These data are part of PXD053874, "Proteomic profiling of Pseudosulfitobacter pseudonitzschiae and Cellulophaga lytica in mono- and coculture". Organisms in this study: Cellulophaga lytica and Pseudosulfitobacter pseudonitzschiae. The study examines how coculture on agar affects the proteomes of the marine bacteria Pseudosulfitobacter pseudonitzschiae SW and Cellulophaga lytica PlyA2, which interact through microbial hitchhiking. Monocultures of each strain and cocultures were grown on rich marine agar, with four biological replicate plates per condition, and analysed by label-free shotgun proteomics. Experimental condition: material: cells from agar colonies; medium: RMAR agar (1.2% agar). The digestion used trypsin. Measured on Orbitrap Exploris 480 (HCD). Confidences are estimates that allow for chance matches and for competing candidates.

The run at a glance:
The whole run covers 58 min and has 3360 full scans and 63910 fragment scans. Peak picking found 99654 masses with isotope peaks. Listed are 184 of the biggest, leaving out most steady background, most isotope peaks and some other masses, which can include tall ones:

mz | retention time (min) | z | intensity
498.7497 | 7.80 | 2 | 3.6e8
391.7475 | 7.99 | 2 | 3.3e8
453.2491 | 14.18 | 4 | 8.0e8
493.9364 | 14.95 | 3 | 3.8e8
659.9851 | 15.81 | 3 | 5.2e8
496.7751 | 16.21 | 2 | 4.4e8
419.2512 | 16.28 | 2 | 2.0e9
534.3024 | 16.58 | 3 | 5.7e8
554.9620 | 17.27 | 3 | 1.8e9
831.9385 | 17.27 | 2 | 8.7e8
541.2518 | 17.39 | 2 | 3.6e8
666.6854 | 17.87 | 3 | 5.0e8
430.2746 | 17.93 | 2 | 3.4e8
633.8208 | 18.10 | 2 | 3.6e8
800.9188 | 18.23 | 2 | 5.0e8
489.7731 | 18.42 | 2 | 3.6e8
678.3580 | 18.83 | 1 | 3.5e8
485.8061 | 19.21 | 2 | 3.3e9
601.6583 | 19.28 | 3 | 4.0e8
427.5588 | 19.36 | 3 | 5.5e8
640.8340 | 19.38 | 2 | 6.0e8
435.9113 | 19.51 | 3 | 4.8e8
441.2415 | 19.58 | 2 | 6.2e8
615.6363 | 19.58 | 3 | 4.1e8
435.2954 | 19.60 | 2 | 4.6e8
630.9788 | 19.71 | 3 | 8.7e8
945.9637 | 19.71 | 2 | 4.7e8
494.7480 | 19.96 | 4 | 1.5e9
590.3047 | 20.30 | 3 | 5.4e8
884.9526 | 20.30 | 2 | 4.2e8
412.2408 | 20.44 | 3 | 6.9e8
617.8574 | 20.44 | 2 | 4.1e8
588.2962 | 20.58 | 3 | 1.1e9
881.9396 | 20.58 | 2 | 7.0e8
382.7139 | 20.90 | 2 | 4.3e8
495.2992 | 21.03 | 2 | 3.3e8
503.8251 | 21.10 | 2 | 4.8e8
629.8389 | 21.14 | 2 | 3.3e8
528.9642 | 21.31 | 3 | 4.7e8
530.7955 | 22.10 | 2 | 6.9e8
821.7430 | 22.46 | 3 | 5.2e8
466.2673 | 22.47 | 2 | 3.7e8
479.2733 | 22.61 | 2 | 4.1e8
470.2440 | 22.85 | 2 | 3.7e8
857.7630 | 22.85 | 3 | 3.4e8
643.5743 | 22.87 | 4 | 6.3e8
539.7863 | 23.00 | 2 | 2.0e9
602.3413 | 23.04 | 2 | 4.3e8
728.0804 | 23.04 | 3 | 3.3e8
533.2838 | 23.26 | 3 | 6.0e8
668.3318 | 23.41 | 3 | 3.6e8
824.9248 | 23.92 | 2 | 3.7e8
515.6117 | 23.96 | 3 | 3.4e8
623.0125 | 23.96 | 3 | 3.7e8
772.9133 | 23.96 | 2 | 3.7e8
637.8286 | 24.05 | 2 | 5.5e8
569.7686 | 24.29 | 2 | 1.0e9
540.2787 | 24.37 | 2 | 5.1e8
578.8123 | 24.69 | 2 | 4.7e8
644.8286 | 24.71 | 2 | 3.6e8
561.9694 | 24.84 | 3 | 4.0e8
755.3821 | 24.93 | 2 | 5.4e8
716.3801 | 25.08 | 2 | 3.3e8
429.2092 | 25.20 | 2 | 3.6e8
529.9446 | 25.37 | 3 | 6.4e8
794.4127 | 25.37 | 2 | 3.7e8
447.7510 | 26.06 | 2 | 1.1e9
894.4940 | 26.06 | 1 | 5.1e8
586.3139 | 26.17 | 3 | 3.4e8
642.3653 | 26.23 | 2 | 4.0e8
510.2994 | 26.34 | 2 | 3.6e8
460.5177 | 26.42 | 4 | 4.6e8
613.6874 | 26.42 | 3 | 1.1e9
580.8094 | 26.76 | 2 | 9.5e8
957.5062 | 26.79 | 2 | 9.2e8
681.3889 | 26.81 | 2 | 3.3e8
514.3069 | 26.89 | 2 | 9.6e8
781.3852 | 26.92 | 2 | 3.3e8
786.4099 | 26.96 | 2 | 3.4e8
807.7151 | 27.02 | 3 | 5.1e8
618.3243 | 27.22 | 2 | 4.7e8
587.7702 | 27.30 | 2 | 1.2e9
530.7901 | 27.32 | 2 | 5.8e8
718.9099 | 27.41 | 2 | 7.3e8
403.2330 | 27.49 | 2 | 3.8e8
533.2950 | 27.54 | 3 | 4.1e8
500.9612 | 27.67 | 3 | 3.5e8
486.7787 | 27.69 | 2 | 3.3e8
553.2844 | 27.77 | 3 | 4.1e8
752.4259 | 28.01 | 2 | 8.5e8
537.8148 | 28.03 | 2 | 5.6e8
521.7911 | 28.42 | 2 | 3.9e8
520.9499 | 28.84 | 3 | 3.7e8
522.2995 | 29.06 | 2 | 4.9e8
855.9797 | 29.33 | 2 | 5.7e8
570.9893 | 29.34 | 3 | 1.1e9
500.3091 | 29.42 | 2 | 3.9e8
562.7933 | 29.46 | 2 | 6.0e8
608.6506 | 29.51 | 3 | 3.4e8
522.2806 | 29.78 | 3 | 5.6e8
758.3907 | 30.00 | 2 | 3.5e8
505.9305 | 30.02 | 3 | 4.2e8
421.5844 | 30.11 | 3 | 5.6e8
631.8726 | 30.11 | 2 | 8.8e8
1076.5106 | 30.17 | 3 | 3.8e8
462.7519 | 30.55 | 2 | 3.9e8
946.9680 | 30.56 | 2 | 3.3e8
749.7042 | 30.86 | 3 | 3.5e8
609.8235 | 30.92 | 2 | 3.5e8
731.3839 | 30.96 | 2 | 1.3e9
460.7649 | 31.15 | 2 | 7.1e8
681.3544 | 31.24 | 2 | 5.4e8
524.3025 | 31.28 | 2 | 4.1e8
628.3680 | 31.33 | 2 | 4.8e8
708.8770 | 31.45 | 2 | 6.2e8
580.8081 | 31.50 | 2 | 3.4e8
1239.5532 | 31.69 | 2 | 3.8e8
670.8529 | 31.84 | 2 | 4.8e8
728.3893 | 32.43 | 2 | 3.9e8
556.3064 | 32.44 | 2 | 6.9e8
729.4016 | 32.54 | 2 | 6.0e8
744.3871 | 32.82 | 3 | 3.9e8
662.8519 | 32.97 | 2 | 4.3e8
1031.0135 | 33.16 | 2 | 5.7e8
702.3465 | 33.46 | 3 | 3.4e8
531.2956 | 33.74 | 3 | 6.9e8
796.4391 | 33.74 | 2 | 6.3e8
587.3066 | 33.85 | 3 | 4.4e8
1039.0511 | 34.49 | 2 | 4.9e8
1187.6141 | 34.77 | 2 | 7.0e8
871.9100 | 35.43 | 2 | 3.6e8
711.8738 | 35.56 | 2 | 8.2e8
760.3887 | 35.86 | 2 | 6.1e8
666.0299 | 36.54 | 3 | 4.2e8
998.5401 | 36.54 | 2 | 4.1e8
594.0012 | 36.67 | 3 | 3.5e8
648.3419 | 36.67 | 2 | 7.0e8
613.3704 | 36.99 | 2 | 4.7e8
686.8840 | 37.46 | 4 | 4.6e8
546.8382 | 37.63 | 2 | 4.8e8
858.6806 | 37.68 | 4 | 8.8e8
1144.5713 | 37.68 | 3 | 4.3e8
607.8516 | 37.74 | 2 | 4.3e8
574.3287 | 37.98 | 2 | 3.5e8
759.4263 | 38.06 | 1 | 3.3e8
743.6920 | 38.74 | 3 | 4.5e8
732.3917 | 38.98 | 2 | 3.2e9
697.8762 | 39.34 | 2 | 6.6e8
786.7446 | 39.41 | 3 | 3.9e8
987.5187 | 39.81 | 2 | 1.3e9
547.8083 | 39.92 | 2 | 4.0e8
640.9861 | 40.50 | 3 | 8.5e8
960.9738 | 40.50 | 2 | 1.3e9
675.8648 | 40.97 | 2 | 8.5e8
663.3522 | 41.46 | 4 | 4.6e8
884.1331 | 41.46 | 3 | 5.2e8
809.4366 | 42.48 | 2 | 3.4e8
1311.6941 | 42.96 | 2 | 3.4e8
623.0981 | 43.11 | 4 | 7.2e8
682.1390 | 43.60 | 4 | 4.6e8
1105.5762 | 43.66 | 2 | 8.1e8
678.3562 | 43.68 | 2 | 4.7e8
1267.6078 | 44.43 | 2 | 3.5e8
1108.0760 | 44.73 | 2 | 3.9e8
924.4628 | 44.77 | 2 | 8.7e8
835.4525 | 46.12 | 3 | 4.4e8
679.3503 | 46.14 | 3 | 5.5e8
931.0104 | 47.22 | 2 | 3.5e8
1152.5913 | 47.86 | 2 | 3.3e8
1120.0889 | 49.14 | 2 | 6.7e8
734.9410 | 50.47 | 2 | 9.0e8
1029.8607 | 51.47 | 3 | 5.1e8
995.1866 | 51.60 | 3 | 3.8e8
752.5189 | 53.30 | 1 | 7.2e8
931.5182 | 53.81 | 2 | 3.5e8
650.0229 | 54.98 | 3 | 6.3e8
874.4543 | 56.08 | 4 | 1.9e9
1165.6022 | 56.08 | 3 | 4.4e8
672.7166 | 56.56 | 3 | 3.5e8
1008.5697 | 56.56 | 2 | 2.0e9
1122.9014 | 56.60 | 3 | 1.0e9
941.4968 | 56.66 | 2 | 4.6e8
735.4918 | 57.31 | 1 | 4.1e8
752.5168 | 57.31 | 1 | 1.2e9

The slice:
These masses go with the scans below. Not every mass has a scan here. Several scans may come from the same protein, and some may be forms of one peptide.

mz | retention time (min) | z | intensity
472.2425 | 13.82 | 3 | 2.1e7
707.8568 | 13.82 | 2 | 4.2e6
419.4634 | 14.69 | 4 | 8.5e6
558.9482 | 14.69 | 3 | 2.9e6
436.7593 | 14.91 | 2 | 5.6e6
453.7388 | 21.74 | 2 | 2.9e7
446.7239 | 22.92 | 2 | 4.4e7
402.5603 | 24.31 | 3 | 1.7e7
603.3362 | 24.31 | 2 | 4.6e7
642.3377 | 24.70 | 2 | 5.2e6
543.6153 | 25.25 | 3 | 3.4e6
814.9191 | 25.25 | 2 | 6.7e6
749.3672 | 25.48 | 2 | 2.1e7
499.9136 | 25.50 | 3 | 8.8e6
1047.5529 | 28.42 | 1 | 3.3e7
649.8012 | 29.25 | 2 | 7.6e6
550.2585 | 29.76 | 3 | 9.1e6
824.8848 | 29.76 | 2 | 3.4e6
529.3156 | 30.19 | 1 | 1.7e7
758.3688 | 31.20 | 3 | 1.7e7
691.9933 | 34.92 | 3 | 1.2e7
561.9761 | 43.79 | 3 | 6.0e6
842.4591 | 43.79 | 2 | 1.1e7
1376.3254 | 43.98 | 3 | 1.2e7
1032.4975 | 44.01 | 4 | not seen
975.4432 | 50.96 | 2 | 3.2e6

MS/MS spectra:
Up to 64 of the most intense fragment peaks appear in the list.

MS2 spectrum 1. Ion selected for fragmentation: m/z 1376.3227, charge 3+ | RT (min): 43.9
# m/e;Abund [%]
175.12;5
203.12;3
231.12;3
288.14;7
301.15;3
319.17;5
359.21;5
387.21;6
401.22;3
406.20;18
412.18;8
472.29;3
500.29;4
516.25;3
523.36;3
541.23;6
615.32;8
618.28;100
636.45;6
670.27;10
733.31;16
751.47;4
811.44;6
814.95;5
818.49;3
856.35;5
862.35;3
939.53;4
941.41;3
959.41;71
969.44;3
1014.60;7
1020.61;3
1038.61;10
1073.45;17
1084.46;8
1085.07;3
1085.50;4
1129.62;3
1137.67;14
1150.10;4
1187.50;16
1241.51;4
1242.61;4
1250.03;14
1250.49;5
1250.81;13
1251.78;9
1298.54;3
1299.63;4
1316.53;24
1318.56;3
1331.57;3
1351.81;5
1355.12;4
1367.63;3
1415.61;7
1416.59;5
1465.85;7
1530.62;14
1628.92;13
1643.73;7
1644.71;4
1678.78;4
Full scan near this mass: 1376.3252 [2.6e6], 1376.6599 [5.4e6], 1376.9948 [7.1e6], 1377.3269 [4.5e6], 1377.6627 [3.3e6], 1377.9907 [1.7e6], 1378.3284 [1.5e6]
Assignments: y1 +R (175.12) | y3 +GS (319.17) | y4 +S (406.20) | y6 +PD (618.28) | y7 +D (733.31) | y8 +E (862.35) | y9 +P (959.41) | y10 +N (1073.45) | y11 +N (1187.50) | y12 +E (1316.53) | y13 +V (1415.61) | y14 +D (1530.62) | y15 +L (1643.73) | y22^2 (1250.03) | y23^2 +Y (1331.57) | y35^3 (1299.63) | b2 +VM (231.12) | b3 +G (288.14) | b4 +V (387.21) | b5 +L (500.29) | b6 +D (615.32) | b8 +PV (811.44) | b9 +K (939.53) | b10 +V (1038.61) | b11 +V (1137.67) | b13 +IT (1351.81) | b14 +N (1465.85) | b15 +Y (1628.92) | b15^2 (814.95) | b20^2 (1085.07) | b22^2 +EW (1242.61) | y9-H2O (941.41) | y12-H2O (1298.54) | y22-NH3^2 (1241.51) | b10-H2O (1020.61) | a2 (203.12) | a4 (359.21) | a5 (472.29) | internal MGVL (401.22) | internal PEGQ (412.18) | internal PVKVV (523.36) | internal PEGQE (541.23) | internal PVKVVI (636.45) | internal PEGQEE (670.27)
Likeliest peptide: VMGVLDPVKVVITNYPEGQEEWLDVENNPEDPDSGSR
Probability: 0.99

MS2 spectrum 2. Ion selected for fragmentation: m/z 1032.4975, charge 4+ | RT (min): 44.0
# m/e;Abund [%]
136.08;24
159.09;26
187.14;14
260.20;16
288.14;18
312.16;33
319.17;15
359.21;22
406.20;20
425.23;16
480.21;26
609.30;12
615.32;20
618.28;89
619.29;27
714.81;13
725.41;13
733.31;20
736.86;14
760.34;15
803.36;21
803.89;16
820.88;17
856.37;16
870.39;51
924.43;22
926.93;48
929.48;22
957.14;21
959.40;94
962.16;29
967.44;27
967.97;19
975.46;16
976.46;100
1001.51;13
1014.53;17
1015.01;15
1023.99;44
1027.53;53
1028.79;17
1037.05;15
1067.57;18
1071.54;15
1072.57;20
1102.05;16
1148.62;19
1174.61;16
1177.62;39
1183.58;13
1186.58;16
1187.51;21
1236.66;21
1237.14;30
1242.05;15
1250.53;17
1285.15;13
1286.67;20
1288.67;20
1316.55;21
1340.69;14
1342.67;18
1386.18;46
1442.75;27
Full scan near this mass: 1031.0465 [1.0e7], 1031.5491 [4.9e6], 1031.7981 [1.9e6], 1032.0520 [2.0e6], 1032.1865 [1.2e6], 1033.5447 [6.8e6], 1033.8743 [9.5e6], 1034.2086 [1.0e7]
The same neutral mass as scan 1, at another charge and at about the same time. Recurring here: scan 1's b3, b6, y3, y4, y6, y7, y9 and y12.
Assignments: y3 +GSR (319.17) | y4 +S (406.20) | y6 +PD (618.28) | y7 +D (733.31) | y9 +PE (959.40) | y9^2 (480.21) | y12 +ENN (1316.55) | b3 +VMG (288.14) | b6 +VLD (615.32) | internal DPV (312.16) | imm Y (136.08) | imm W (159.09)
Likeliest peptide: VMGVLDPVKVVITNYPEGQEEWLDVENNPEDPDSGSR
Probability: 0.90

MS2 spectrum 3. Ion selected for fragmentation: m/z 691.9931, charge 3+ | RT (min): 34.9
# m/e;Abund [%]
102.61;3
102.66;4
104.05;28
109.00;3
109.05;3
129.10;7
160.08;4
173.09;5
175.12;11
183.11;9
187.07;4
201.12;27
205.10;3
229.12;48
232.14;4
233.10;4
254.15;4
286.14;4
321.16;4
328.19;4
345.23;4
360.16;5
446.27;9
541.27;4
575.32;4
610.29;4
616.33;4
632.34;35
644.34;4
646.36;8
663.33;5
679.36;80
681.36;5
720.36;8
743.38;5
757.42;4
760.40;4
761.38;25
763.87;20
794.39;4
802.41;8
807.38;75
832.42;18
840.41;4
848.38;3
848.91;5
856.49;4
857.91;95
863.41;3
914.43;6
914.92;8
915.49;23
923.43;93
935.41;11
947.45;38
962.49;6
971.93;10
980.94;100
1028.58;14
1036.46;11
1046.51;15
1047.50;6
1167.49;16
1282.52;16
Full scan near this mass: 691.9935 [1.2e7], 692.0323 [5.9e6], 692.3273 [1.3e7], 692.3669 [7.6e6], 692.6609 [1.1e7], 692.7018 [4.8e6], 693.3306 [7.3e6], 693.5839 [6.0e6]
Assignments: y1 +R (175.12) | y5 (679.36) | y6 +D (794.39) | y8^2 +MR (541.27) | y10^2 +ML (663.33) | y11^2 +N (720.36) | y12^2 +S (763.87) | y13^2 +S (807.38) | y14^2 +T (857.91) | y15^2 +M (923.43) | y16^2 +D (980.94) | b2 +ID (229.12) | b3 +M (360.16) | y2-NH3 (321.16) | y14-H2O^2 (848.91) | y15-H2O^2 (914.43) | y15-NH3^2 (914.92) | y16-H2O^2 (971.93) | a2 (201.12) | internal MT-CO (205.10) | internal MT (233.10) | imm M (104.05)
Likeliest peptide: IDMTSSNMLMRDPIMYR
Probability: 0.99

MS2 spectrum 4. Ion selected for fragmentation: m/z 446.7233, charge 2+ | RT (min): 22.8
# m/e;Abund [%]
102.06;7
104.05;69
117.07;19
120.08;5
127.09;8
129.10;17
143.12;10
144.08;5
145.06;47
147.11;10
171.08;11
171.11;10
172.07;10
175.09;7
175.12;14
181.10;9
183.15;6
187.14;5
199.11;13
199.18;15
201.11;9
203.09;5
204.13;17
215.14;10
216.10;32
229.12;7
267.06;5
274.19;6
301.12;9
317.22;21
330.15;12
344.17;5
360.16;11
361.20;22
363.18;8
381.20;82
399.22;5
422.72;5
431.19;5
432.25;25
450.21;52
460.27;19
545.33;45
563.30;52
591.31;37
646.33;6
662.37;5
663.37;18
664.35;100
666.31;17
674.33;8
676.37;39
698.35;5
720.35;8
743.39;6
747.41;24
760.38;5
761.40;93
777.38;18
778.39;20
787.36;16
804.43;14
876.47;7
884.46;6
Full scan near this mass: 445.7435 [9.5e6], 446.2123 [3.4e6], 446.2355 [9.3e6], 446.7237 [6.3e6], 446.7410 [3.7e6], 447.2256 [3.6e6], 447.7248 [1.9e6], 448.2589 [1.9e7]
Assignments: y1 +R (175.12) | y3 +GM (363.18) | y4 +S (450.21) | y5 +I (563.30) | y6 +T (664.35) | y7 +P (761.40) | y7^2 (381.20) | b3 +MPT (330.15) | y6-H2O (646.33) | y7-H2O (743.39) | a2 (201.11) | internal SG-CO (117.07) | internal SG (145.06) | internal PT-CO (171.11) | internal PT-H2O (181.10) | internal TI-CO (187.14) | internal PT (199.11) | internal TI (215.14) | internal PTIS (399.22) | imm M (104.05)
Likeliest peptide: MPTISGMR
Probability: 0.99

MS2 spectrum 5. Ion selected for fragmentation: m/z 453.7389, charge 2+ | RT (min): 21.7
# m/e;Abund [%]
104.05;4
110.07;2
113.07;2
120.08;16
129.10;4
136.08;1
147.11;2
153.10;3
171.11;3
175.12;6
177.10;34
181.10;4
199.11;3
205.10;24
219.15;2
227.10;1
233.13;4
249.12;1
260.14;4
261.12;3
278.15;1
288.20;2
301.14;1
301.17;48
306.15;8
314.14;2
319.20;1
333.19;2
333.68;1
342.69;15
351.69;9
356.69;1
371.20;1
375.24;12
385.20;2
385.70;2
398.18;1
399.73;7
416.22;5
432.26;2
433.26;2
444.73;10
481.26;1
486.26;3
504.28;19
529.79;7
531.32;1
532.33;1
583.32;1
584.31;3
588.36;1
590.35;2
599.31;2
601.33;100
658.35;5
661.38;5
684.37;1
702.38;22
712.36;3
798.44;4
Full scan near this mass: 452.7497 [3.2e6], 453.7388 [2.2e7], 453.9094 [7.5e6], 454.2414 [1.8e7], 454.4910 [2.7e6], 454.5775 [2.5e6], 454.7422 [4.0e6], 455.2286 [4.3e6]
Assignments: y1 +R (175.12) | y2 +I (288.20) | y3 +S (375.24) | y4 +E (504.28) | y5 +P (601.33) | y5^2 (301.17) | y6 +T (702.38) | y6^2 (351.69) | b2 +GF (205.10) | b3 +T (306.15) | y4-H2O (486.26) | y5-H2O (583.32) | y5-NH3 (584.31) | y6-H2O (684.37) | y6-H2O^2 (342.69) | y7-H2O^2 (416.22) | a2 (177.10) | a3 (278.15) | parent-H2O^2 (444.73) | internal TP-CO (171.11) | internal TP-H2O (181.10) | internal TP (199.11) | internal PE (227.10) | internal FT (249.12) | internal PES (314.14) | imm F (120.08)
Likeliest peptide: GFTPESIR
Probability: 0.99

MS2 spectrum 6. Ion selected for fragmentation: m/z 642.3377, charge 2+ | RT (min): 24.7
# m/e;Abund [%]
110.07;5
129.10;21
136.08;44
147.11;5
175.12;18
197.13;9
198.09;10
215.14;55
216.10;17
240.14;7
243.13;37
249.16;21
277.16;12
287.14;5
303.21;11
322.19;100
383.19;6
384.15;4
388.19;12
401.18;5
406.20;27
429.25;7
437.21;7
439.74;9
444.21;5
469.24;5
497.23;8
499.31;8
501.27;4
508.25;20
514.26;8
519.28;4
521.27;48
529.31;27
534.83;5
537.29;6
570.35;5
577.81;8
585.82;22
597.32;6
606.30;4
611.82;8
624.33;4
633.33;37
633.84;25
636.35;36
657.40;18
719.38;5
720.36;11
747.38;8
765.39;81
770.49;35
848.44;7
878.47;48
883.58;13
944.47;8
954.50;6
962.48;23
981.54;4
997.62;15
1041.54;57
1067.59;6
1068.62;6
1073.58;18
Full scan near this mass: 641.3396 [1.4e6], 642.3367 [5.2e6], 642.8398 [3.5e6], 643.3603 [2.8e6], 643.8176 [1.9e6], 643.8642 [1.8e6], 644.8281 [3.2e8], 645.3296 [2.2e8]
Assignments: y1 +R (175.12) | y2 +F (322.19) | y3 +D (437.21) | y4 +A (508.25) | y5 +K (636.35) | y6 +E (765.39) | y7 +I (878.47) | y7^2 (439.74) | y8 +Y (1041.54) | y8^2 (521.27) | y9^2 +I (577.81) | b2 +EI (243.13) | b3 +Y (406.20) | b4 +I (519.28) | b8 (962.48) | y6-H2O (747.38) | b3-H2O (388.19) | b4-H2O (501.27) | b8-H2O (944.47) | a2 (215.14) | parent-H2O^2 (633.33) | internal IY-CO (249.16) | internal IY (277.16) | internal EKAD (444.21) | imm Y (136.08)
Likeliest peptide: EIYIEKADFR
Probability: 0.99

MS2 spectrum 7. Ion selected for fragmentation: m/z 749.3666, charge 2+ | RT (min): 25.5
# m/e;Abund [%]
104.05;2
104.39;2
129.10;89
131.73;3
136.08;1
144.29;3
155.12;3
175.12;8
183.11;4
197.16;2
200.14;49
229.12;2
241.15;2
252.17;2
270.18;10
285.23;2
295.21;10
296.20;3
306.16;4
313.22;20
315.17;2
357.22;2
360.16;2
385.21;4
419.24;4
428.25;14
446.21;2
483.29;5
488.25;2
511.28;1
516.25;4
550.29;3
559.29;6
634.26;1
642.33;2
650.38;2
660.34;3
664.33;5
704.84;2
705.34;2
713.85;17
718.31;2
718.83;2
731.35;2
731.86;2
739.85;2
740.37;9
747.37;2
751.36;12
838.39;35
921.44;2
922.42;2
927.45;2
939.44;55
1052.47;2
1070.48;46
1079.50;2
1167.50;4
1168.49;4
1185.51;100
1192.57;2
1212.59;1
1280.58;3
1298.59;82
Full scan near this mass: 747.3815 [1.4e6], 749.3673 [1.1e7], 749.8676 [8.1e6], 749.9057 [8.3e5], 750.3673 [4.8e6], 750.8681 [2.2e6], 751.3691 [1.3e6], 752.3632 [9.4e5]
Assignments: y1 +R (175.12) | y2 +M (306.16) | y3 +L (419.24) | y4 +M (550.29) | y5 +N (664.33) | y6 +S (751.36) | y7 +S (838.39) | y8 +T (939.44) | y9 +M (1070.48) | y10 +D (1185.51) | y11 +I (1298.59) | y12^2 +K (713.85) | b2 +AK (200.14) | b3 +I (313.22) | b4 +D (428.25) | b5 +M (559.29) | b6 +T (660.34) | b7 +S (747.37) | b10 +SNM (1079.50) | b11 +L (1192.57) | y9-H2O (1052.47) | y10-H2O (1167.50) | y10-NH3 (1168.49) | y11-H2O (1280.58) | y12-H2O^2 (704.84) | y12-NH3^2 (705.34) | b2-NH3 (183.11) | b3-H2O (295.21) | b3-NH3 (296.20) | b6-H2O (642.33) | a3 (285.23) | parent-H2O^2 (740.37) | internal ID (229.12) | internal KID (357.22) | internal IDM (360.16) | internal SNML (446.21) | internal KIDM (488.25) | imm M (104.05)
Likeliest peptide: AKIDMTSSNMLMR
Probability: 0.99

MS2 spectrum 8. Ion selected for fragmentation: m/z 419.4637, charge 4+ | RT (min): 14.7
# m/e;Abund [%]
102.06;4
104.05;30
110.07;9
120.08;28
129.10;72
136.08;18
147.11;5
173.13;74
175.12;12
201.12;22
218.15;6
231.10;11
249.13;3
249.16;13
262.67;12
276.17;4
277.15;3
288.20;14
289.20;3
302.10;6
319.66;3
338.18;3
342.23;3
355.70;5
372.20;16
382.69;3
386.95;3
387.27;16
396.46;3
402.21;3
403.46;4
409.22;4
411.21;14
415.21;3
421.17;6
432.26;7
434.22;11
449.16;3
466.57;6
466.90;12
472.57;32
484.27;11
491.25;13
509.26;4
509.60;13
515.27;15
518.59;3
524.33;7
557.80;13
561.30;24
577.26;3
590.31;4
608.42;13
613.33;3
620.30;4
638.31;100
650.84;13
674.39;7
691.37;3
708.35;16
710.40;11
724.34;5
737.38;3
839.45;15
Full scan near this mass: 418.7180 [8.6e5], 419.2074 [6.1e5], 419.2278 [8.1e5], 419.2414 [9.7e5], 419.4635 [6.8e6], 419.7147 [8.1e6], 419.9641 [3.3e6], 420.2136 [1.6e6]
Assignments: y1 +R (175.12) | y2 +L (288.20) | y3 +V (387.27) | y4 +H (524.33) | y4^2 (262.67) | y6 +GE (710.40) | y6^2 (355.70) | y7 +E (839.45) | y8^2 +K (484.27) | y9^2 +F (557.80) | y9^3 (372.20) | y10^3 +E (415.21) | y11^2 +G (650.84) | y11^3 (434.22) | y12^2 +N(deam) (708.35) | y12^3 (472.57) | y13^3 +K (515.27) | y7-H2O^2 (411.21) | y10-H2O^2 (613.33) | internal N(deam)GE (302.10) | internal N(deam)GEF (449.16) | imm E (102.06) | imm M (104.05) | imm H (110.07) | imm F (120.08)
Likeliest peptide: MKN(deam)GEFKEGEHVLR
Probability: 0.98

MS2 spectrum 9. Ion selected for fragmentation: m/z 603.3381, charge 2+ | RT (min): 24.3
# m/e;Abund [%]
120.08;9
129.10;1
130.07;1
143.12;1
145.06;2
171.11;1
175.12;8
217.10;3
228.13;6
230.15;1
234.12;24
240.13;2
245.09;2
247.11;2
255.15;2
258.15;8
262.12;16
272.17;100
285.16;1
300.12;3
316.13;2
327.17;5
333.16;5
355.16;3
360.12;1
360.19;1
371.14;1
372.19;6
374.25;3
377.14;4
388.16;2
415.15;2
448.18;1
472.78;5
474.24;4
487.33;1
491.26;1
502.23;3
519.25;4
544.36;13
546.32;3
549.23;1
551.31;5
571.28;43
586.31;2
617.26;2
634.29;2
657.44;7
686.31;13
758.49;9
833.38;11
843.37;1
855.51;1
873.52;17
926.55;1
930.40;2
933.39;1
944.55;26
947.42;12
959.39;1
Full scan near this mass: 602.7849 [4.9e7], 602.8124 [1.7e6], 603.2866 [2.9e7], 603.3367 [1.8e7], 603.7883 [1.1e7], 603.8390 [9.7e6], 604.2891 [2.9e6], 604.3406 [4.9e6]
Assignments: y1 +R (175.12) | y3 +AK (374.25) | y4 +I (487.33) | y5 +G (544.36) | y6 +I (657.44) | y7 +T (758.49) | y8 +D (873.52) | y9 +A (944.55) | y9^2 (472.78) | y10^2 +F (546.32) | b2 +NF (262.12) | b3 +A (333.16) | b4 +D (448.18) | b5 +T (549.23) | y8-H2O (855.51) | y9-H2O (926.55) | b2-NH3 (245.09) | b3-NH3 (316.13) | a2 (234.12) | imm F (120.08)
Likeliest peptide: NFADTIGIAKR
Probability: 0.99
Probably co-isolated: SGINFDPSDPR [z=2] - b2 (145.06) | b3 (258.15) | y2 (272.17) | b4 (372.19) | y5 (571.28) | b6 (634.29) | y6 (686.31) | y7 (833.38) | b9 (933.39) | y8 (947.42)

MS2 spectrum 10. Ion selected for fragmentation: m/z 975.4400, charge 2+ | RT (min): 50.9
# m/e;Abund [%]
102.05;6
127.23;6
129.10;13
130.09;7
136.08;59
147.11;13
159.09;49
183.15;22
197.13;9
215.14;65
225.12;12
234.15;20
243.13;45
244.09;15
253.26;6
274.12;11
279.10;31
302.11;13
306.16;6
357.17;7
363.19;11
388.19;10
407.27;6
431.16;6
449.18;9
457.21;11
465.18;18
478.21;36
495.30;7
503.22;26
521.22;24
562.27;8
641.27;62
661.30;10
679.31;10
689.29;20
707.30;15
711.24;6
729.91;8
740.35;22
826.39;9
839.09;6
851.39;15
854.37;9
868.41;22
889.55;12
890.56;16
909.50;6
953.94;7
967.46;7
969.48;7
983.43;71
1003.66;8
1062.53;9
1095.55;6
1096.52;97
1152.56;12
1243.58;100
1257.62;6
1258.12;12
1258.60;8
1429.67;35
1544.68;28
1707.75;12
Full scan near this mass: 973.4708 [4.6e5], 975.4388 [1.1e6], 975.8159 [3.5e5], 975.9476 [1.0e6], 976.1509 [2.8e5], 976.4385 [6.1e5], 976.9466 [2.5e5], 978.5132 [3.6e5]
Assignments: y1 +K (147.11) | y2 +S (234.15) | y3 +E (363.19) | y4 +D (478.21) | y5 +Y (641.27) | y6 +V (740.35) | y7 +Q (868.41) | y8 +D (983.43) | y9 +L (1096.52) | y10 +F (1243.58) | y11 +W (1429.67) | y12 +D (1544.68) | y13 +Y (1707.75) | b2 +EL (243.13) | b4 +YD (521.22) | b5 +W (707.30) | b6 +F (854.37) | b7 +L (967.46) | y1-H2O (129.10) | y1-NH3 (130.09) | y7-NH3 (851.39) | b2-H2O (225.12) | b3-H2O (388.19) | b4-H2O (503.22) | b5-H2O (689.29) | a1 (102.05) | a2 (215.14) | a5 (679.31) | internal DQ (244.09) | internal DW-CO (274.12) | internal YD (279.10) | internal DW (302.11) | internal LDQ (357.17) | internal DWF (449.18) | internal YDW (465.18) | internal DWFL (562.27) | imm Y (136.08) | imm W (159.09)
Likeliest peptide: ELYDWFLDQVYDESK
Probability: 0.90

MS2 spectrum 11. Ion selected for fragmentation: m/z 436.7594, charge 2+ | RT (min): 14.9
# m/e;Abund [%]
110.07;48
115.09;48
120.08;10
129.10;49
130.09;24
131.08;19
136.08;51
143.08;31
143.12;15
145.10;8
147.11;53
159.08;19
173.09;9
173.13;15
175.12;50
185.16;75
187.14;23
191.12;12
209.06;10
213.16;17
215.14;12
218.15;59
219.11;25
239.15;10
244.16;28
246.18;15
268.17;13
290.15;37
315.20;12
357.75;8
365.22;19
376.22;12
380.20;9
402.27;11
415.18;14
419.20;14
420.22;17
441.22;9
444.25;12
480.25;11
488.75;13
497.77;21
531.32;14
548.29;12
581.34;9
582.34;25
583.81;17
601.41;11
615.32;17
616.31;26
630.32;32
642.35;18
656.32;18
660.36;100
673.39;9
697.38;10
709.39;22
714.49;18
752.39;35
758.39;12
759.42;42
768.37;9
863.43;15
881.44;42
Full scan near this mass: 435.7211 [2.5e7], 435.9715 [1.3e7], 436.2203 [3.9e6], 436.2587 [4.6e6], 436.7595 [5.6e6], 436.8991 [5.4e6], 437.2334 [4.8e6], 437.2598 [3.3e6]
Assignments: y1 +K (147.11) | y2 +V (246.18) | y4 +GV (402.27) | y5 +E (531.32) | y6 +E (660.36) | y7 +V (759.42) | b2 +LV (213.16) | y1-H2O (129.10) | y1-NH3 (130.09) | y6-H2O (642.35) | a2 (185.16) | internal VEEG (415.18)
Likeliest peptide: LVEEGVVK
Probability: 0.99
Probably co-isolated: AAATLEGSKDFAK [z=3] - b2 (143.08) | y2 (218.15) | y3 (365.22) | y4 (480.25) | y7 (752.39) | y8 (881.44)

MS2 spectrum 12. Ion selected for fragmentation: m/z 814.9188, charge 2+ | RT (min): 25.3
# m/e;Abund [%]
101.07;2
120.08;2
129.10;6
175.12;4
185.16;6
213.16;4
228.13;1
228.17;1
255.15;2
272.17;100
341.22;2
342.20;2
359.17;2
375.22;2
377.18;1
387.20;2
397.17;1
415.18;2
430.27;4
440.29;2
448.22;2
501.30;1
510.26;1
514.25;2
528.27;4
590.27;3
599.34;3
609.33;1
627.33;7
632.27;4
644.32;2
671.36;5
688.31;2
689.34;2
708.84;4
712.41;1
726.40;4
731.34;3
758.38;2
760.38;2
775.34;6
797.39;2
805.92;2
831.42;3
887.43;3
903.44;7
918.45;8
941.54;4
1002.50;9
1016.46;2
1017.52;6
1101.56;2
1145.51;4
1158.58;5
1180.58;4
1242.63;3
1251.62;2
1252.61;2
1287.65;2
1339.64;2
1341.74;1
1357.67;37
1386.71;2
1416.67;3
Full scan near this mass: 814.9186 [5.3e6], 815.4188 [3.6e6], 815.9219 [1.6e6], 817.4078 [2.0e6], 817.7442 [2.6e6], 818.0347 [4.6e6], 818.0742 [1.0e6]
Against scan 11, this peptide measures about 756.32 Da heavier. Shared peaks include that scan's b2. Shifted by that mass: that scan's y1 to 903.44 (y7 here), y2 to 1002.50 (y8 here), y4 to 1158.58 (y10 here), y5 to 1287.65 (y11 here), y6 to 1416.67 (y12 here).
Assignments: y1 +R (175.12) | y2 +P (272.17) | y3 +D (387.20) | y5 +WD (688.31) | y6 +S (775.34) | y7 +K (903.44) | y8 +V (1002.50) | y9 +V (1101.56) | y10 +G (1158.58) | y11 +E (1287.65) | y11^2 (644.32) | y12 +E (1416.67) | y12^2 (708.84) | y13^2 +V (758.38) | b2 +LV (213.16) | b3 +E (342.20) | b5 +EG (528.27) | b6 +V (627.33) | b7 +V (726.40) | b9 +KS (941.54) | b11 +WD (1242.63) | b12 +D (1357.67) | y2-NH3 (255.15) | b5-H2O (510.26) | b6-H2O (609.33) | b12-H2O (1339.64) | a2 (185.16) | a6 (599.34) | parent-H2O^2 (805.92) | internal VK (228.17) | internal VEEG (415.18)
Likeliest peptide: LVEEGVVKSWDDPR
Probability: 0.99

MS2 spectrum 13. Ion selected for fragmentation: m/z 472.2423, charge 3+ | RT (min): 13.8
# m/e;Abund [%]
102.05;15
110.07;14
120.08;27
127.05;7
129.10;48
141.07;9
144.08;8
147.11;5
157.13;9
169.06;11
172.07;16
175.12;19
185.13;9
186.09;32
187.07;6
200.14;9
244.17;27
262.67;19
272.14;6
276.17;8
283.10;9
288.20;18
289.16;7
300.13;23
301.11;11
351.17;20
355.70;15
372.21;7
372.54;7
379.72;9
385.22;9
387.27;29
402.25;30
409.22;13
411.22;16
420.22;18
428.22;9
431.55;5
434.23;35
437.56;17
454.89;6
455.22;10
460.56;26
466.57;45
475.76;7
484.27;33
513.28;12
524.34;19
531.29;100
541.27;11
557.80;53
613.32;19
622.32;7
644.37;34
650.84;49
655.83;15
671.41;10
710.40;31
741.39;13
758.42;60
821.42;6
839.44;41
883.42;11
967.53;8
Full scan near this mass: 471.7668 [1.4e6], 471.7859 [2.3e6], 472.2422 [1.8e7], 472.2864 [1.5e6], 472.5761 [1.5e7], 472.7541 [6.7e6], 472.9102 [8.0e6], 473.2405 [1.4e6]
Against scan 8, this peptide measures about 260.12 Da lighter. Recurring here: that scan's y6, y6^2, y7, y8^2, y9^2, y9^3, y11^2 and y11^3.
Assignments: y1 +R (175.12) | y2 +L (288.20) | y3 +V (387.27) | y4 +H (524.34) | y4^2 (262.67) | y6 +GE (710.40) | y6^2 (355.70) | y7 +E (839.44) | y7^2 (420.22) | y8 +K (967.53) | y8^2 (484.27) | y9^2 +F (557.80) | y9^3 (372.21) | y10^2 +E (622.32) | y11^2 +G (650.84) | y11^3 (434.23) | b2 +NG (172.07) | b3 +E (301.11) | y7-H2O (821.42) | y7-H2O^2 (411.22) | y8-NH3^2 (475.76) | y10-H2O^2 (613.32) | b3-H2O (283.10) | a2 (144.08) | parent-NH3^3 (466.57) | internal GE-H2O (169.06) | internal GE (187.07) | internal FK (276.17) | imm E (102.05) | imm H (110.07) | imm F (120.08) | y9^3 13C (372.54)
Likeliest peptide: NGEFKEGEHVLR
Probability: 0.99
Probably co-isolated: ANNIELNR [z=2] - b2 (186.09) | y2 (289.16) | b3 (300.13) | y3 (402.25) | y4 (531.29) | y5 (644.37) | y6 (758.42)

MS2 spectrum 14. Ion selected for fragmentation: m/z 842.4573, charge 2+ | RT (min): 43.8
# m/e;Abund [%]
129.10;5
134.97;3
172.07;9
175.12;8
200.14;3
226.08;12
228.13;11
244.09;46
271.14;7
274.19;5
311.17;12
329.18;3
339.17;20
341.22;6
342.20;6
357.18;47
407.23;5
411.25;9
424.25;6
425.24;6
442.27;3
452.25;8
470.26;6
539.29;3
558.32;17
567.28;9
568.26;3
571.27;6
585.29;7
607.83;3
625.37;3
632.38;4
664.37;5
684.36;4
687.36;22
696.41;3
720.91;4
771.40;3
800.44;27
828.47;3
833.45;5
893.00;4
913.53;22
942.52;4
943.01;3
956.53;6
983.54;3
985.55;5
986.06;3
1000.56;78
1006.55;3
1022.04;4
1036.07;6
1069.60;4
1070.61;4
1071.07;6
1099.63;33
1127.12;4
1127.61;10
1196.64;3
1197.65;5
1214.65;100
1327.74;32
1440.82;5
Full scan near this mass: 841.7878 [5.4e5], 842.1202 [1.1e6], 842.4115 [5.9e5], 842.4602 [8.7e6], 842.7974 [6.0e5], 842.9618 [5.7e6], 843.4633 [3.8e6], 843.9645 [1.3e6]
Assignments: y1 +R (175.12) | y2 +V (274.19) | y3 +H (411.25) | y4 +F (558.32) | y5 +E (687.36) | y6 +L (800.44) | y7 +L (913.53) | y8 +S (1000.56) | y9 +V (1099.63) | y10 +D (1214.65) | y10^2 (607.83) | y11 +I (1327.74) | y11^2 (664.37) | y12 +L (1440.82) | y12^2 (720.91) | b2 +EN (244.09) | b3 +L (357.18) | b4 +I (470.26) | b5 +D (585.29) | b6 +V (684.36) | y8-NH3 (983.54) | y10-H2O (1196.64) | b2-H2O (226.08) | b3-H2O (339.17) | b4-H2O (452.25) | b5-H2O (567.28) | b5-NH3 (568.26) | a3 (329.18) | a4 (442.27) | parent-H2O^2 (833.45) | internal NL-CO (200.14) | internal NL (228.13) | internal NLI (341.22) | internal LID (342.20)
Likeliest peptide: ENLIDVSLLEFHVR
Probability: 0.99

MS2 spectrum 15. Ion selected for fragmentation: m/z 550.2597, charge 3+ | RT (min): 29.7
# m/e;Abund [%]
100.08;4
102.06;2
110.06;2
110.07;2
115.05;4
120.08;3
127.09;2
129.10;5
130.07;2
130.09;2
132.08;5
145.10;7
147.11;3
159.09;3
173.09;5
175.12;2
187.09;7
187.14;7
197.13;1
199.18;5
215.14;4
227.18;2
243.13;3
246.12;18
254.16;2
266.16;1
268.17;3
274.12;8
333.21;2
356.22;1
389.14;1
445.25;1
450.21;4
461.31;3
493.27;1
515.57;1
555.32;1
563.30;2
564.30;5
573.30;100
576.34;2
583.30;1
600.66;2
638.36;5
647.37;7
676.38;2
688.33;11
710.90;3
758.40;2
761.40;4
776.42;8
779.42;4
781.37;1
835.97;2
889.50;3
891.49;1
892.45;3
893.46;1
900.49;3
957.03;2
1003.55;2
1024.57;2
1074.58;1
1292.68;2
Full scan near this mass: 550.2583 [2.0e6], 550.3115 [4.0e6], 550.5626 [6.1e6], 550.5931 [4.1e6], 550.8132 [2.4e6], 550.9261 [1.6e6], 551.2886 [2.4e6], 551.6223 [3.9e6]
Against scan 4, the neutral mass is about 756.33 Da heavier. Recurring here: scan 4's y1, y4, y5 and y7.
Assignments: y1 +R (175.12) | y4 +SGM (450.21) | y5 +I (563.30) | y7 +PT (761.40) | y10^2 +PRM (573.30) | y12^2 +DD (688.33) | y13^2 +W (781.37) | b2 +SW (274.12) | b3 +D (389.14) | y10-H2O^2 (564.30) | a2 (246.12) | internal TI-CO (187.14) | internal TI-H2O (197.13) | internal TI (215.14) | internal PR (254.16) | internal PRMPT (583.30) | imm W (159.09)
Likeliest peptide: SWDDPRMPTISGMR
Probability: 0.99
Probably co-isolated: ATILELHKAFANLEADKSVK [z=4] - y1 (147.11) | b2 (173.09) | y3 (333.21) | y4 (461.31) | y5 (576.34) | y6 (647.37) | y7 (776.42) | y8 (889.50) | y9 (1003.55) | y10 (1074.58) | y12 (1292.68)

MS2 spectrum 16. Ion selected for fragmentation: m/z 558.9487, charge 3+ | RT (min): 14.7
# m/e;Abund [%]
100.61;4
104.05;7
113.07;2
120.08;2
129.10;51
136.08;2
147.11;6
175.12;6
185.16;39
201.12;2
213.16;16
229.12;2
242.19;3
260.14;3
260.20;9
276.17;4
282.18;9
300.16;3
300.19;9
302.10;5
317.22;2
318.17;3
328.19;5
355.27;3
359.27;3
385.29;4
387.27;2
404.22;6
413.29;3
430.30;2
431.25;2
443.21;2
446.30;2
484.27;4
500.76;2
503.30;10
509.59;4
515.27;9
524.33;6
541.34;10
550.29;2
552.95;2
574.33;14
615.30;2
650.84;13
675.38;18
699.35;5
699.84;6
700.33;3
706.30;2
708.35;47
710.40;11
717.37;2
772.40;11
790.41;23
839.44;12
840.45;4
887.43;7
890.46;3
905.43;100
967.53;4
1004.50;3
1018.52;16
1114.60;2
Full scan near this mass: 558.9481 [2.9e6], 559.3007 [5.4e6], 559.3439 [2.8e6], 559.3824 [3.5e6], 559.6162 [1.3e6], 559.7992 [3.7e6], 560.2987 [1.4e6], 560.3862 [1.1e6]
The same neutral mass as scan 8, in a different charge state and at about the same time. Shared peaks include scan 8's y3, y4, y6, y7, y8^2, y11^2, y12^2 and y13^3.
Assignments: y1 +R (175.12) | y3 +VL (387.27) | y4 +H (524.33) | y6 +GE (710.40) | y7 +E (839.44) | y8 +K (967.53) | y8^2 (484.27) | y9 +F (1114.60) | y11^2 +GE (650.84) | y12^2 +N(deam) (708.35) | y13^2 +K (772.40) | y13^3 (515.27) | b2 +MK (260.14) | y12-H2O^2 (699.35) | y12-NH3^2 (699.84) | parent-H2O^3 (552.95) | internal N(deam)GE (302.10) | imm M (104.05) | imm F (120.08)
Likeliest peptide: MKN(deam)GEFKEGEHVLR
Probability: 0.99

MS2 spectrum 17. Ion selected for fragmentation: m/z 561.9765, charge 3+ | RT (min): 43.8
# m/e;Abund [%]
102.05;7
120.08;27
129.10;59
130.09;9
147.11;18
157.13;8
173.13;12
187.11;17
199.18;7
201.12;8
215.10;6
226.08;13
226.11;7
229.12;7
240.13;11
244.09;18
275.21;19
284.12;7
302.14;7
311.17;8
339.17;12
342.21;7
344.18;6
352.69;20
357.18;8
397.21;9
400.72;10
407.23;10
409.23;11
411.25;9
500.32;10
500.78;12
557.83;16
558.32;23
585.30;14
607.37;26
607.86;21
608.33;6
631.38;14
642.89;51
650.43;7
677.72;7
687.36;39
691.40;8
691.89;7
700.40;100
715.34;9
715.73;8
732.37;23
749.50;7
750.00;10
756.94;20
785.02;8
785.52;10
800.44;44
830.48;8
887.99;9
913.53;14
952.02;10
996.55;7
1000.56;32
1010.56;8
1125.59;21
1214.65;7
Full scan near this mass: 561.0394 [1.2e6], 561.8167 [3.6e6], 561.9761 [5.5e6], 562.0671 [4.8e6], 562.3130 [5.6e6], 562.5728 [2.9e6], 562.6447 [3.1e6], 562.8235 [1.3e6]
Same neutral mass as scan 14, at another charge and at about the same time. Shared peaks include scan 14's b3, y3, y4, y5, y6, y7, y8 and y10.
Assignments: y3 +HVR (411.25) | y4 +F (558.32) | y5 +E (687.36) | y5^2 (344.18) | y6 +L (800.44) | y6^2 (400.72) | y7 +L (913.53) | y8 +S (1000.56) | y8^2 (500.78) | y10 +DV (1214.65) | b2 +EN (244.09) | b3 +L (357.18) | b2-H2O (226.08) | b3-H2O (339.17) | a1 (102.05) | internal DVS-H2O (284.12) | internal DVS (302.14) | imm F (120.08)
Likeliest peptide: ENLIDVSLLEFHVR
Probability: 0.99

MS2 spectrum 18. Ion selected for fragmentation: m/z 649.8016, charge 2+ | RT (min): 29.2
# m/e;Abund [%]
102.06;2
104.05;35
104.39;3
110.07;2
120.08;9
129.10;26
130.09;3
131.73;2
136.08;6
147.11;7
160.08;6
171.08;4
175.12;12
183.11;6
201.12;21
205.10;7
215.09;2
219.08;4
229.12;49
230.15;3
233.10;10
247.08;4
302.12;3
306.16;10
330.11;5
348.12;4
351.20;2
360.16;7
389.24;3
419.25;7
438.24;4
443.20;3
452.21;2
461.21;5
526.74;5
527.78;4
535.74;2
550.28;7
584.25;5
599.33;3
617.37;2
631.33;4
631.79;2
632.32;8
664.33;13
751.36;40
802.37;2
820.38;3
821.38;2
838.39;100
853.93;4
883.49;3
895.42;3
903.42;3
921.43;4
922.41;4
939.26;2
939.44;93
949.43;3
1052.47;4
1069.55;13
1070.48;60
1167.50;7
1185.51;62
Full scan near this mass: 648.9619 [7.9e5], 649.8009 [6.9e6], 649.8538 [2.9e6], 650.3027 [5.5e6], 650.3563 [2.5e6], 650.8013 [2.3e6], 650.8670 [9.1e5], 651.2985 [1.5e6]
Against scan 7, the neutral mass is about 199.13 Da lighter. Recurring here: that scan's y3, y4, y5, y6, y7, y8, y9 and y10. Moved by the same mass: scan 7's b4 to 229.12 (b2 here), b5 to 360.16 (b3 here), b6 to 461.21 (b4 here).
Assignments: y1 +R (175.12) | y2 +M (306.16) | y3 +L (419.25) | y4 +M (550.28) | y5 +N (664.33) | y6 +S (751.36) | y7 +S (838.39) | y8 +T (939.44) | y9 +M (1070.48) | y9^2 (535.74) | y10 +D (1185.51) | b2 +ID (229.12) | b3 +M (360.16) | b4 +T (461.21) | y7-H2O (820.38) | y8-H2O (921.43) | y8-NH3 (922.41) | y9-H2O (1052.47) | y9-H2O^2 (526.74) | y10-H2O (1167.50) | y10-H2O^2 (584.25) | b4-H2O (443.20) | a2 (201.12) | internal MT-CO (205.10) | internal MT-H2O (215.09) | internal DM-CO (219.08) | internal MT (233.10) | internal DM (247.08) | internal DMT-H2O (330.11) | internal DMT (348.12) | imm M (104.05)
Likeliest peptide: IDMTSSNMLMR
Probability: 0.99

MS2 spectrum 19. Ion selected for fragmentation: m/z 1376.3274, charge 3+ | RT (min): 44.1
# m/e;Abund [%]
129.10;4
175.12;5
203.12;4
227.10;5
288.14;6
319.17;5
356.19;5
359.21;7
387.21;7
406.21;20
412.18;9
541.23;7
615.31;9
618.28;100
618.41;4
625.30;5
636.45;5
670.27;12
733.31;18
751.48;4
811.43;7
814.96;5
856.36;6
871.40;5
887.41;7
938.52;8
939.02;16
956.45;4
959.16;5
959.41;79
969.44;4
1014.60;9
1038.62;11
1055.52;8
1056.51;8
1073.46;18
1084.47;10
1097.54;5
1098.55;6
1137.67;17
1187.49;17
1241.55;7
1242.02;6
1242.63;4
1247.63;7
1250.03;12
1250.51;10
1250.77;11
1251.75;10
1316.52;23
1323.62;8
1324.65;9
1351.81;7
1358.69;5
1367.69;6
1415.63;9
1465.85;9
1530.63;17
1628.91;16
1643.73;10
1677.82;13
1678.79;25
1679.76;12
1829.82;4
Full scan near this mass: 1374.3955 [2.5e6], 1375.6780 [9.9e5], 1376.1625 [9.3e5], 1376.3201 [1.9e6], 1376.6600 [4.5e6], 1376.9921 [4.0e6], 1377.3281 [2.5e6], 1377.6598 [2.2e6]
Same neutral mass as scan 2, in a different charge state and at about the same time. Recurring here: scan 2's b3, b6, y3, y4, y6, y7, y9 and y12.
Assignments: y1 +R (175.12) | y3 +GS (319.17) | y4 +S (406.21) | y6 +PD (618.28) | y7 +D (733.31) | y9 +PE (959.41) | y10 +N (1073.46) | y11 +N (1187.49) | y12 +E (1316.52) | y14 +DV (1530.63) | y15 +L (1643.73) | y22^2 (1250.03) | b3 +VMG (288.14) | b4 +V (387.21) | b6 +LD (615.31) | b8 +PV (811.43) | b11 +KVV (1137.67) | b12 +I (1250.77) | b13 +T (1351.81) | b14 +N (1465.85) | b15 +Y (1628.91) | b15^2 (814.96) | b22^2 (1242.63) | a2 (203.12) | a4 (359.21) | internal PE (227.10) | internal PEGQ (412.18) | internal PEGQE (541.23) | internal PVKVVI (636.45) | internal PEGQEE (670.27)
Likeliest peptide: VMGVLDPVKVVITNYPEGQEEWLDVENNPEDPDSGSR
Probability: 0.99

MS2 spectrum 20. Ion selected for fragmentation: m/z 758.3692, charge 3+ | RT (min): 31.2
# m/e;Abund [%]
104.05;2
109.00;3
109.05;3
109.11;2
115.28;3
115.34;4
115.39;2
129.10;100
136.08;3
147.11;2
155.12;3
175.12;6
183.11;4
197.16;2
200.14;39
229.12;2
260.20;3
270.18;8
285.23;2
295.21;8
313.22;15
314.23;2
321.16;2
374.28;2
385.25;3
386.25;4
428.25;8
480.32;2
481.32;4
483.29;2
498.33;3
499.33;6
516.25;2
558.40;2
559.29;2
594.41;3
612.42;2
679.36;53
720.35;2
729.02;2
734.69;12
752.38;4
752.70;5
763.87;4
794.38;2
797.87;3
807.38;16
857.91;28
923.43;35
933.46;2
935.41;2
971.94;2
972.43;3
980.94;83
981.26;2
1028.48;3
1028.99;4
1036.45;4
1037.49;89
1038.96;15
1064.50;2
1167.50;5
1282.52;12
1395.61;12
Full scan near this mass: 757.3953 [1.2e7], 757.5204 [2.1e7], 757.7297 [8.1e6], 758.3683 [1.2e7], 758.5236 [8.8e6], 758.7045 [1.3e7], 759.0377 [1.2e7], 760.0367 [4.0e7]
Compared with scan 3, the neutral mass is about 199.13 Da heavier. Recurring here: that scan's y5, y6, y11^2, y12^2, y13^2, y14^2, y15^2 and y16^2. Moved by the same mass: that scan's b2 to 428.25 (b4 here), b3 to 559.29 (b5 here).
Assignments: y1 +R (175.12) | y5 (679.36) | y6 +D (794.38) | y11^2 (720.35) | y12^2 +S (763.87) | y13^2 +S (807.38) | y14^2 +T (857.91) | y15^2 +M (923.43) | y16^2 +D (980.94) | y17^2 +I (1037.49) | y18^3 +K (734.69) | b2 +AK (200.14) | b3 +I (313.22) | b4 +D (428.25) | b5 +M (559.29) | b14^2 (797.87) | y2-NH3 (321.16) | y7-NH3 (933.46) | y8-NH3 (1064.50) | y16-H2O^2 (971.94) | y16-NH3^2 (972.43) | y17-H2O^2 (1028.48) | b2-NH3 (183.11) | b3-H2O (295.21) | a3 (285.23) | parent-NH3^3 (752.70) | internal ID (229.12) | imm M (104.05) | imm Y (136.08) | y17-H2O^2 13C (1028.99)
Likeliest peptide: AKIDMTSSNMLMRDPIMYR
Probability: 0.99

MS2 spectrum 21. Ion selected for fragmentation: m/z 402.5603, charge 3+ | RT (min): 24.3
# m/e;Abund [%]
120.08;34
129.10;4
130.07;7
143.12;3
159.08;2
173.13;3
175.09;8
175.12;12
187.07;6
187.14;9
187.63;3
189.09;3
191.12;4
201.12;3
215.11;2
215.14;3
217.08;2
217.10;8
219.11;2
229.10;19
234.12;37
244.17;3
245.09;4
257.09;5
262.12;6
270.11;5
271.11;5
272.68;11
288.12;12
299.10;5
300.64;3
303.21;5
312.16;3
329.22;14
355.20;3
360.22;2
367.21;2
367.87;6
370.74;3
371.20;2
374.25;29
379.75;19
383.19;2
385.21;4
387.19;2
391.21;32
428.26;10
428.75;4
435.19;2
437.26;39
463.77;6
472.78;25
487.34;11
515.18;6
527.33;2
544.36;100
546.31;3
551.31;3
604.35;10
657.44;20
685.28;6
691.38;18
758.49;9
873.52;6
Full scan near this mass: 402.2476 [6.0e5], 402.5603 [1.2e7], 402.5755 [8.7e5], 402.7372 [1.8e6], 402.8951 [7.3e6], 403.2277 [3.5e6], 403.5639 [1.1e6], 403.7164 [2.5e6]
The same neutral mass as scan 9, at another charge and at about the same time. Recurring here: that scan's y3, y4, y5, y6, y7, y8, y9^2 and y10^2.
Assignments: y1 +R (175.12) | y2 +K (303.21) | y3 +A (374.25) | y3^2 (187.63) | y4 +I (487.34) | y4^2 (244.17) | y5 +G (544.36) | y5^2 (272.68) | y6 +I (657.44) | y6^2 (329.22) | y7 +T (758.49) | y7^2 (379.75) | y8 +D (873.52) | y8^2 (437.26) | y9^2 +A (472.78) | y10^2 +F (546.31) | b2 +NF (262.12) | y5-NH3 (527.33) | y7-H2O^2 (370.74) | y8-H2O^2 (428.26) | y8-NH3^2 (428.75) | y9-H2O^2 (463.77) | b2-NH3 (245.09) | a2 (234.12) | internal AD-CO (159.08) | internal AD (187.07) | internal TI-CO (187.14) | internal FA-CO (191.12) | internal TI (215.14) | internal FA (219.11) | internal ADT-H2O (270.11) | internal ADT (288.12) | internal DTIG (387.19) | internal FADT (435.19) | imm F (120.08)
Likeliest peptide: NFADTIGIAKR
Probability: 0.99

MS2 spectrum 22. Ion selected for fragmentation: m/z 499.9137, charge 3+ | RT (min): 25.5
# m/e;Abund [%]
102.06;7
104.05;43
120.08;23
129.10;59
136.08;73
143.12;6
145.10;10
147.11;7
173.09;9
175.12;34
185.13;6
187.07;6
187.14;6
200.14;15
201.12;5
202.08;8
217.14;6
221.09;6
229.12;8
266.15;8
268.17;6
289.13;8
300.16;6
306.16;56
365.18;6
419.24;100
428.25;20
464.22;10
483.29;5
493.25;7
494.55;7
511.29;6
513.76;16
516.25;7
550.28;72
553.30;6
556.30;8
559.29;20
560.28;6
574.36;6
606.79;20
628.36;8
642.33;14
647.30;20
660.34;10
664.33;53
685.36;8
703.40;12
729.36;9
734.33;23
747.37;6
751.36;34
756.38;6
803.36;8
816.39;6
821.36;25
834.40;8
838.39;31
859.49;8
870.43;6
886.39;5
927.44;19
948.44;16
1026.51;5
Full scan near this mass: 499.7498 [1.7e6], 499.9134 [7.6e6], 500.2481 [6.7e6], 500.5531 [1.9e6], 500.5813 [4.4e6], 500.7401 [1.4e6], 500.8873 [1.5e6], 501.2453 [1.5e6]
Same neutral mass as scan 7, at another charge and at about the same time. The peaks in common include that scan's b7, y1, y2, y3, y4, y5, y6 and y7.
Assignments: y1 +R (175.12) | y2 +M (306.16) | y3 +L (419.24) | y4 +M (550.28) | y5 +N (664.33) | y6 +S (751.36) | y7 +S (838.39) | b2 +AK (200.14) | b4 +ID (428.25) | b5 +M (559.29) | b6 +T (660.34) | b7 +S (747.37) | b8 +S (834.40) | b9 +N (948.44) | y2-NH3 (289.13) | y5-NH3 (647.30) | y6-NH3 (734.33) | y7-NH3 (821.36) | b6-H2O (642.33) | b7-H2O (729.36) | b7-H2O^2 (365.18) | b8-H2O (816.39) | internal ID-CO (201.12) | internal SN (202.08) | internal ID (229.12) | imm M (104.05)
Likeliest peptide: AKIDMTSSNMLMR
Probability: 0.98

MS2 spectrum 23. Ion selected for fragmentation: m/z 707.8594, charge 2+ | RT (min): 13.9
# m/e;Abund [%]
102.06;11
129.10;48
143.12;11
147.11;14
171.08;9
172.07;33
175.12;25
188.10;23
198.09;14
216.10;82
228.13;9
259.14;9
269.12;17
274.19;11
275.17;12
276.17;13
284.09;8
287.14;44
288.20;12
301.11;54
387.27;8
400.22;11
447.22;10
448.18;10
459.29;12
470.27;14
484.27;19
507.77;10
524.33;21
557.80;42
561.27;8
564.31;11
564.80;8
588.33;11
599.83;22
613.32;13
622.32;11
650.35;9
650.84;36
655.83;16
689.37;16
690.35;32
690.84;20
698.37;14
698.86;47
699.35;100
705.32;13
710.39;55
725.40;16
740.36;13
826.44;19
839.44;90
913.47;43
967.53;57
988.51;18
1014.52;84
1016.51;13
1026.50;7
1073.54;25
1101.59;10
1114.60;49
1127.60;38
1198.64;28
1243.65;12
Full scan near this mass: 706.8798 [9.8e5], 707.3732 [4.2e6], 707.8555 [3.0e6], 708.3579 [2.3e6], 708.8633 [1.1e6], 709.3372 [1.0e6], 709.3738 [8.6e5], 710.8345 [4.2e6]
Same neutral mass as scan 13, at another charge and at about the same time. Recurring here: scan 13's y4, y6, y7, y8, y8^2, y9^2, y10^2 and y11^2.
Assignments: y1 +R (175.12) | y2 +L (288.20) | y3 +V (387.27) | y4 +H (524.33) | y6 +GE (710.39) | y7 +E (839.44) | y8 +K (967.53) | y8^2 (484.27) | y9 +F (1114.60) | y9^2 (557.80) | y10 +E (1243.65) | y10^2 (622.32) | y11^2 +G (650.84) | b2 +NG (172.07) | b3 +E (301.11) | b4 +F (448.18) | b6 +KE (705.32) | y10-H2O^2 (613.32) | b3-NH3 (284.09) | parent-H2O^2 (698.86) | parent-NH3^2 (699.35) | internal FK (276.17) | imm E (102.06)
Likeliest peptide: NGEFKEGEHVLR
Probability: 0.99

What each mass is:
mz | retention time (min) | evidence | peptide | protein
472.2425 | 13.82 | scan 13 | NGEFKEGEHVLR | Glutamine--tRNA ligase (F0RHA9)
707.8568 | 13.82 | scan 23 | NGEFKEGEHVLR | Glutamine--tRNA ligase (F0RHA9)
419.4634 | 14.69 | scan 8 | MKN(deam)GEFKEGEHVLR | Glutamine--tRNA ligase (F0RHA9)
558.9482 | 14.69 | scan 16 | MKN(deam)GEFKEGEHVLR | Glutamine--tRNA ligase (F0RHA9)
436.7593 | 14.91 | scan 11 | LVEEGVVK | Glutamine--tRNA ligase (F0RHA9)
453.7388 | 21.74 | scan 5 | GFTPESIR | Glutamine--tRNA ligase (F0RHA9)
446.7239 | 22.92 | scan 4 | MPTISGMR | Glutamine--tRNA ligase (F0RHA9)
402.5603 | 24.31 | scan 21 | NFADTIGIAKR | Glutamine--tRNA ligase (F0RHA9)
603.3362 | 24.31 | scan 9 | NFADTIGIAKR | Glutamine--tRNA ligase (F0RHA9)
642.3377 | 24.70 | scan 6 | EIYIEKADFR | Glutamine--tRNA ligase (F0RHA9)
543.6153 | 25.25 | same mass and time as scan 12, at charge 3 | LVEEGVVKSWDDPR | Glutamine--tRNA ligase (F0RHA9)
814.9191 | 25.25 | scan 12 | LVEEGVVKSWDDPR | Glutamine--tRNA ligase (F0RHA9)
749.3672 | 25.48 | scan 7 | AKIDMTSSNMLMR | Glutamine--tRNA ligase (F0RHA9)
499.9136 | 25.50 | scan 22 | AKIDMTSSNMLMR | Glutamine--tRNA ligase (F0RHA9)
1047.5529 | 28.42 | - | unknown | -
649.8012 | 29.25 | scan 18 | IDMTSSNMLMR | Glutamine--tRNA ligase (F0RHA9)
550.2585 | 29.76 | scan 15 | SWDDPRMPTISGMR | Glutamine--tRNA ligase (F0RHA9)
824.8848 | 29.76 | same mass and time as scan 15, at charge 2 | SWDDPRMPTISGMR | Glutamine--tRNA ligase (F0RHA9)
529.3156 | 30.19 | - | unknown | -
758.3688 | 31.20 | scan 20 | AKIDMTSSNMLMRDPIMYR | Glutamine--tRNA ligase (F0RHA9)
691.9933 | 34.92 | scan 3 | IDMTSSNMLMRDPIMYR | Glutamine--tRNA ligase (F0RHA9)
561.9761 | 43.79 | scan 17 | ENLIDVSLLEFHVR | Glutamine--tRNA ligase (F0RHA9)
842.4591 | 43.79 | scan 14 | ENLIDVSLLEFHVR | Glutamine--tRNA ligase (F0RHA9)
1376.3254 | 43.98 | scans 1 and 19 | VMGVLDPVKVVITNYPEGQEEWLDVENNPEDPDSGSR | Glutamine--tRNA ligase (F0RHA9)
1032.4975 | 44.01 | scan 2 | VMGVLDPVKVVITNYPEGQEEWLDVENNPEDPDSGSR | Glutamine--tRNA ligase (F0RHA9)
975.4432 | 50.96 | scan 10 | ELYDWFLDQVYDESK | Glutamine--tRNA ligase (F0RHA9)

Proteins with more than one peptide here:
- Scans 1, 2, 3, 4, 5, 6, 7, 8, 9, 10, 11, 12, 13, 14, 15, 16, 17, 18, 19, 20, 21, 22 and 23: 16 peptides of Glutamine--tRNA ligase (Celly_1323, F0RHA9). These scans cover residues 160-192, 238-252, 278-299, 302-334, 344-380 and 387-396 of its 561 residues.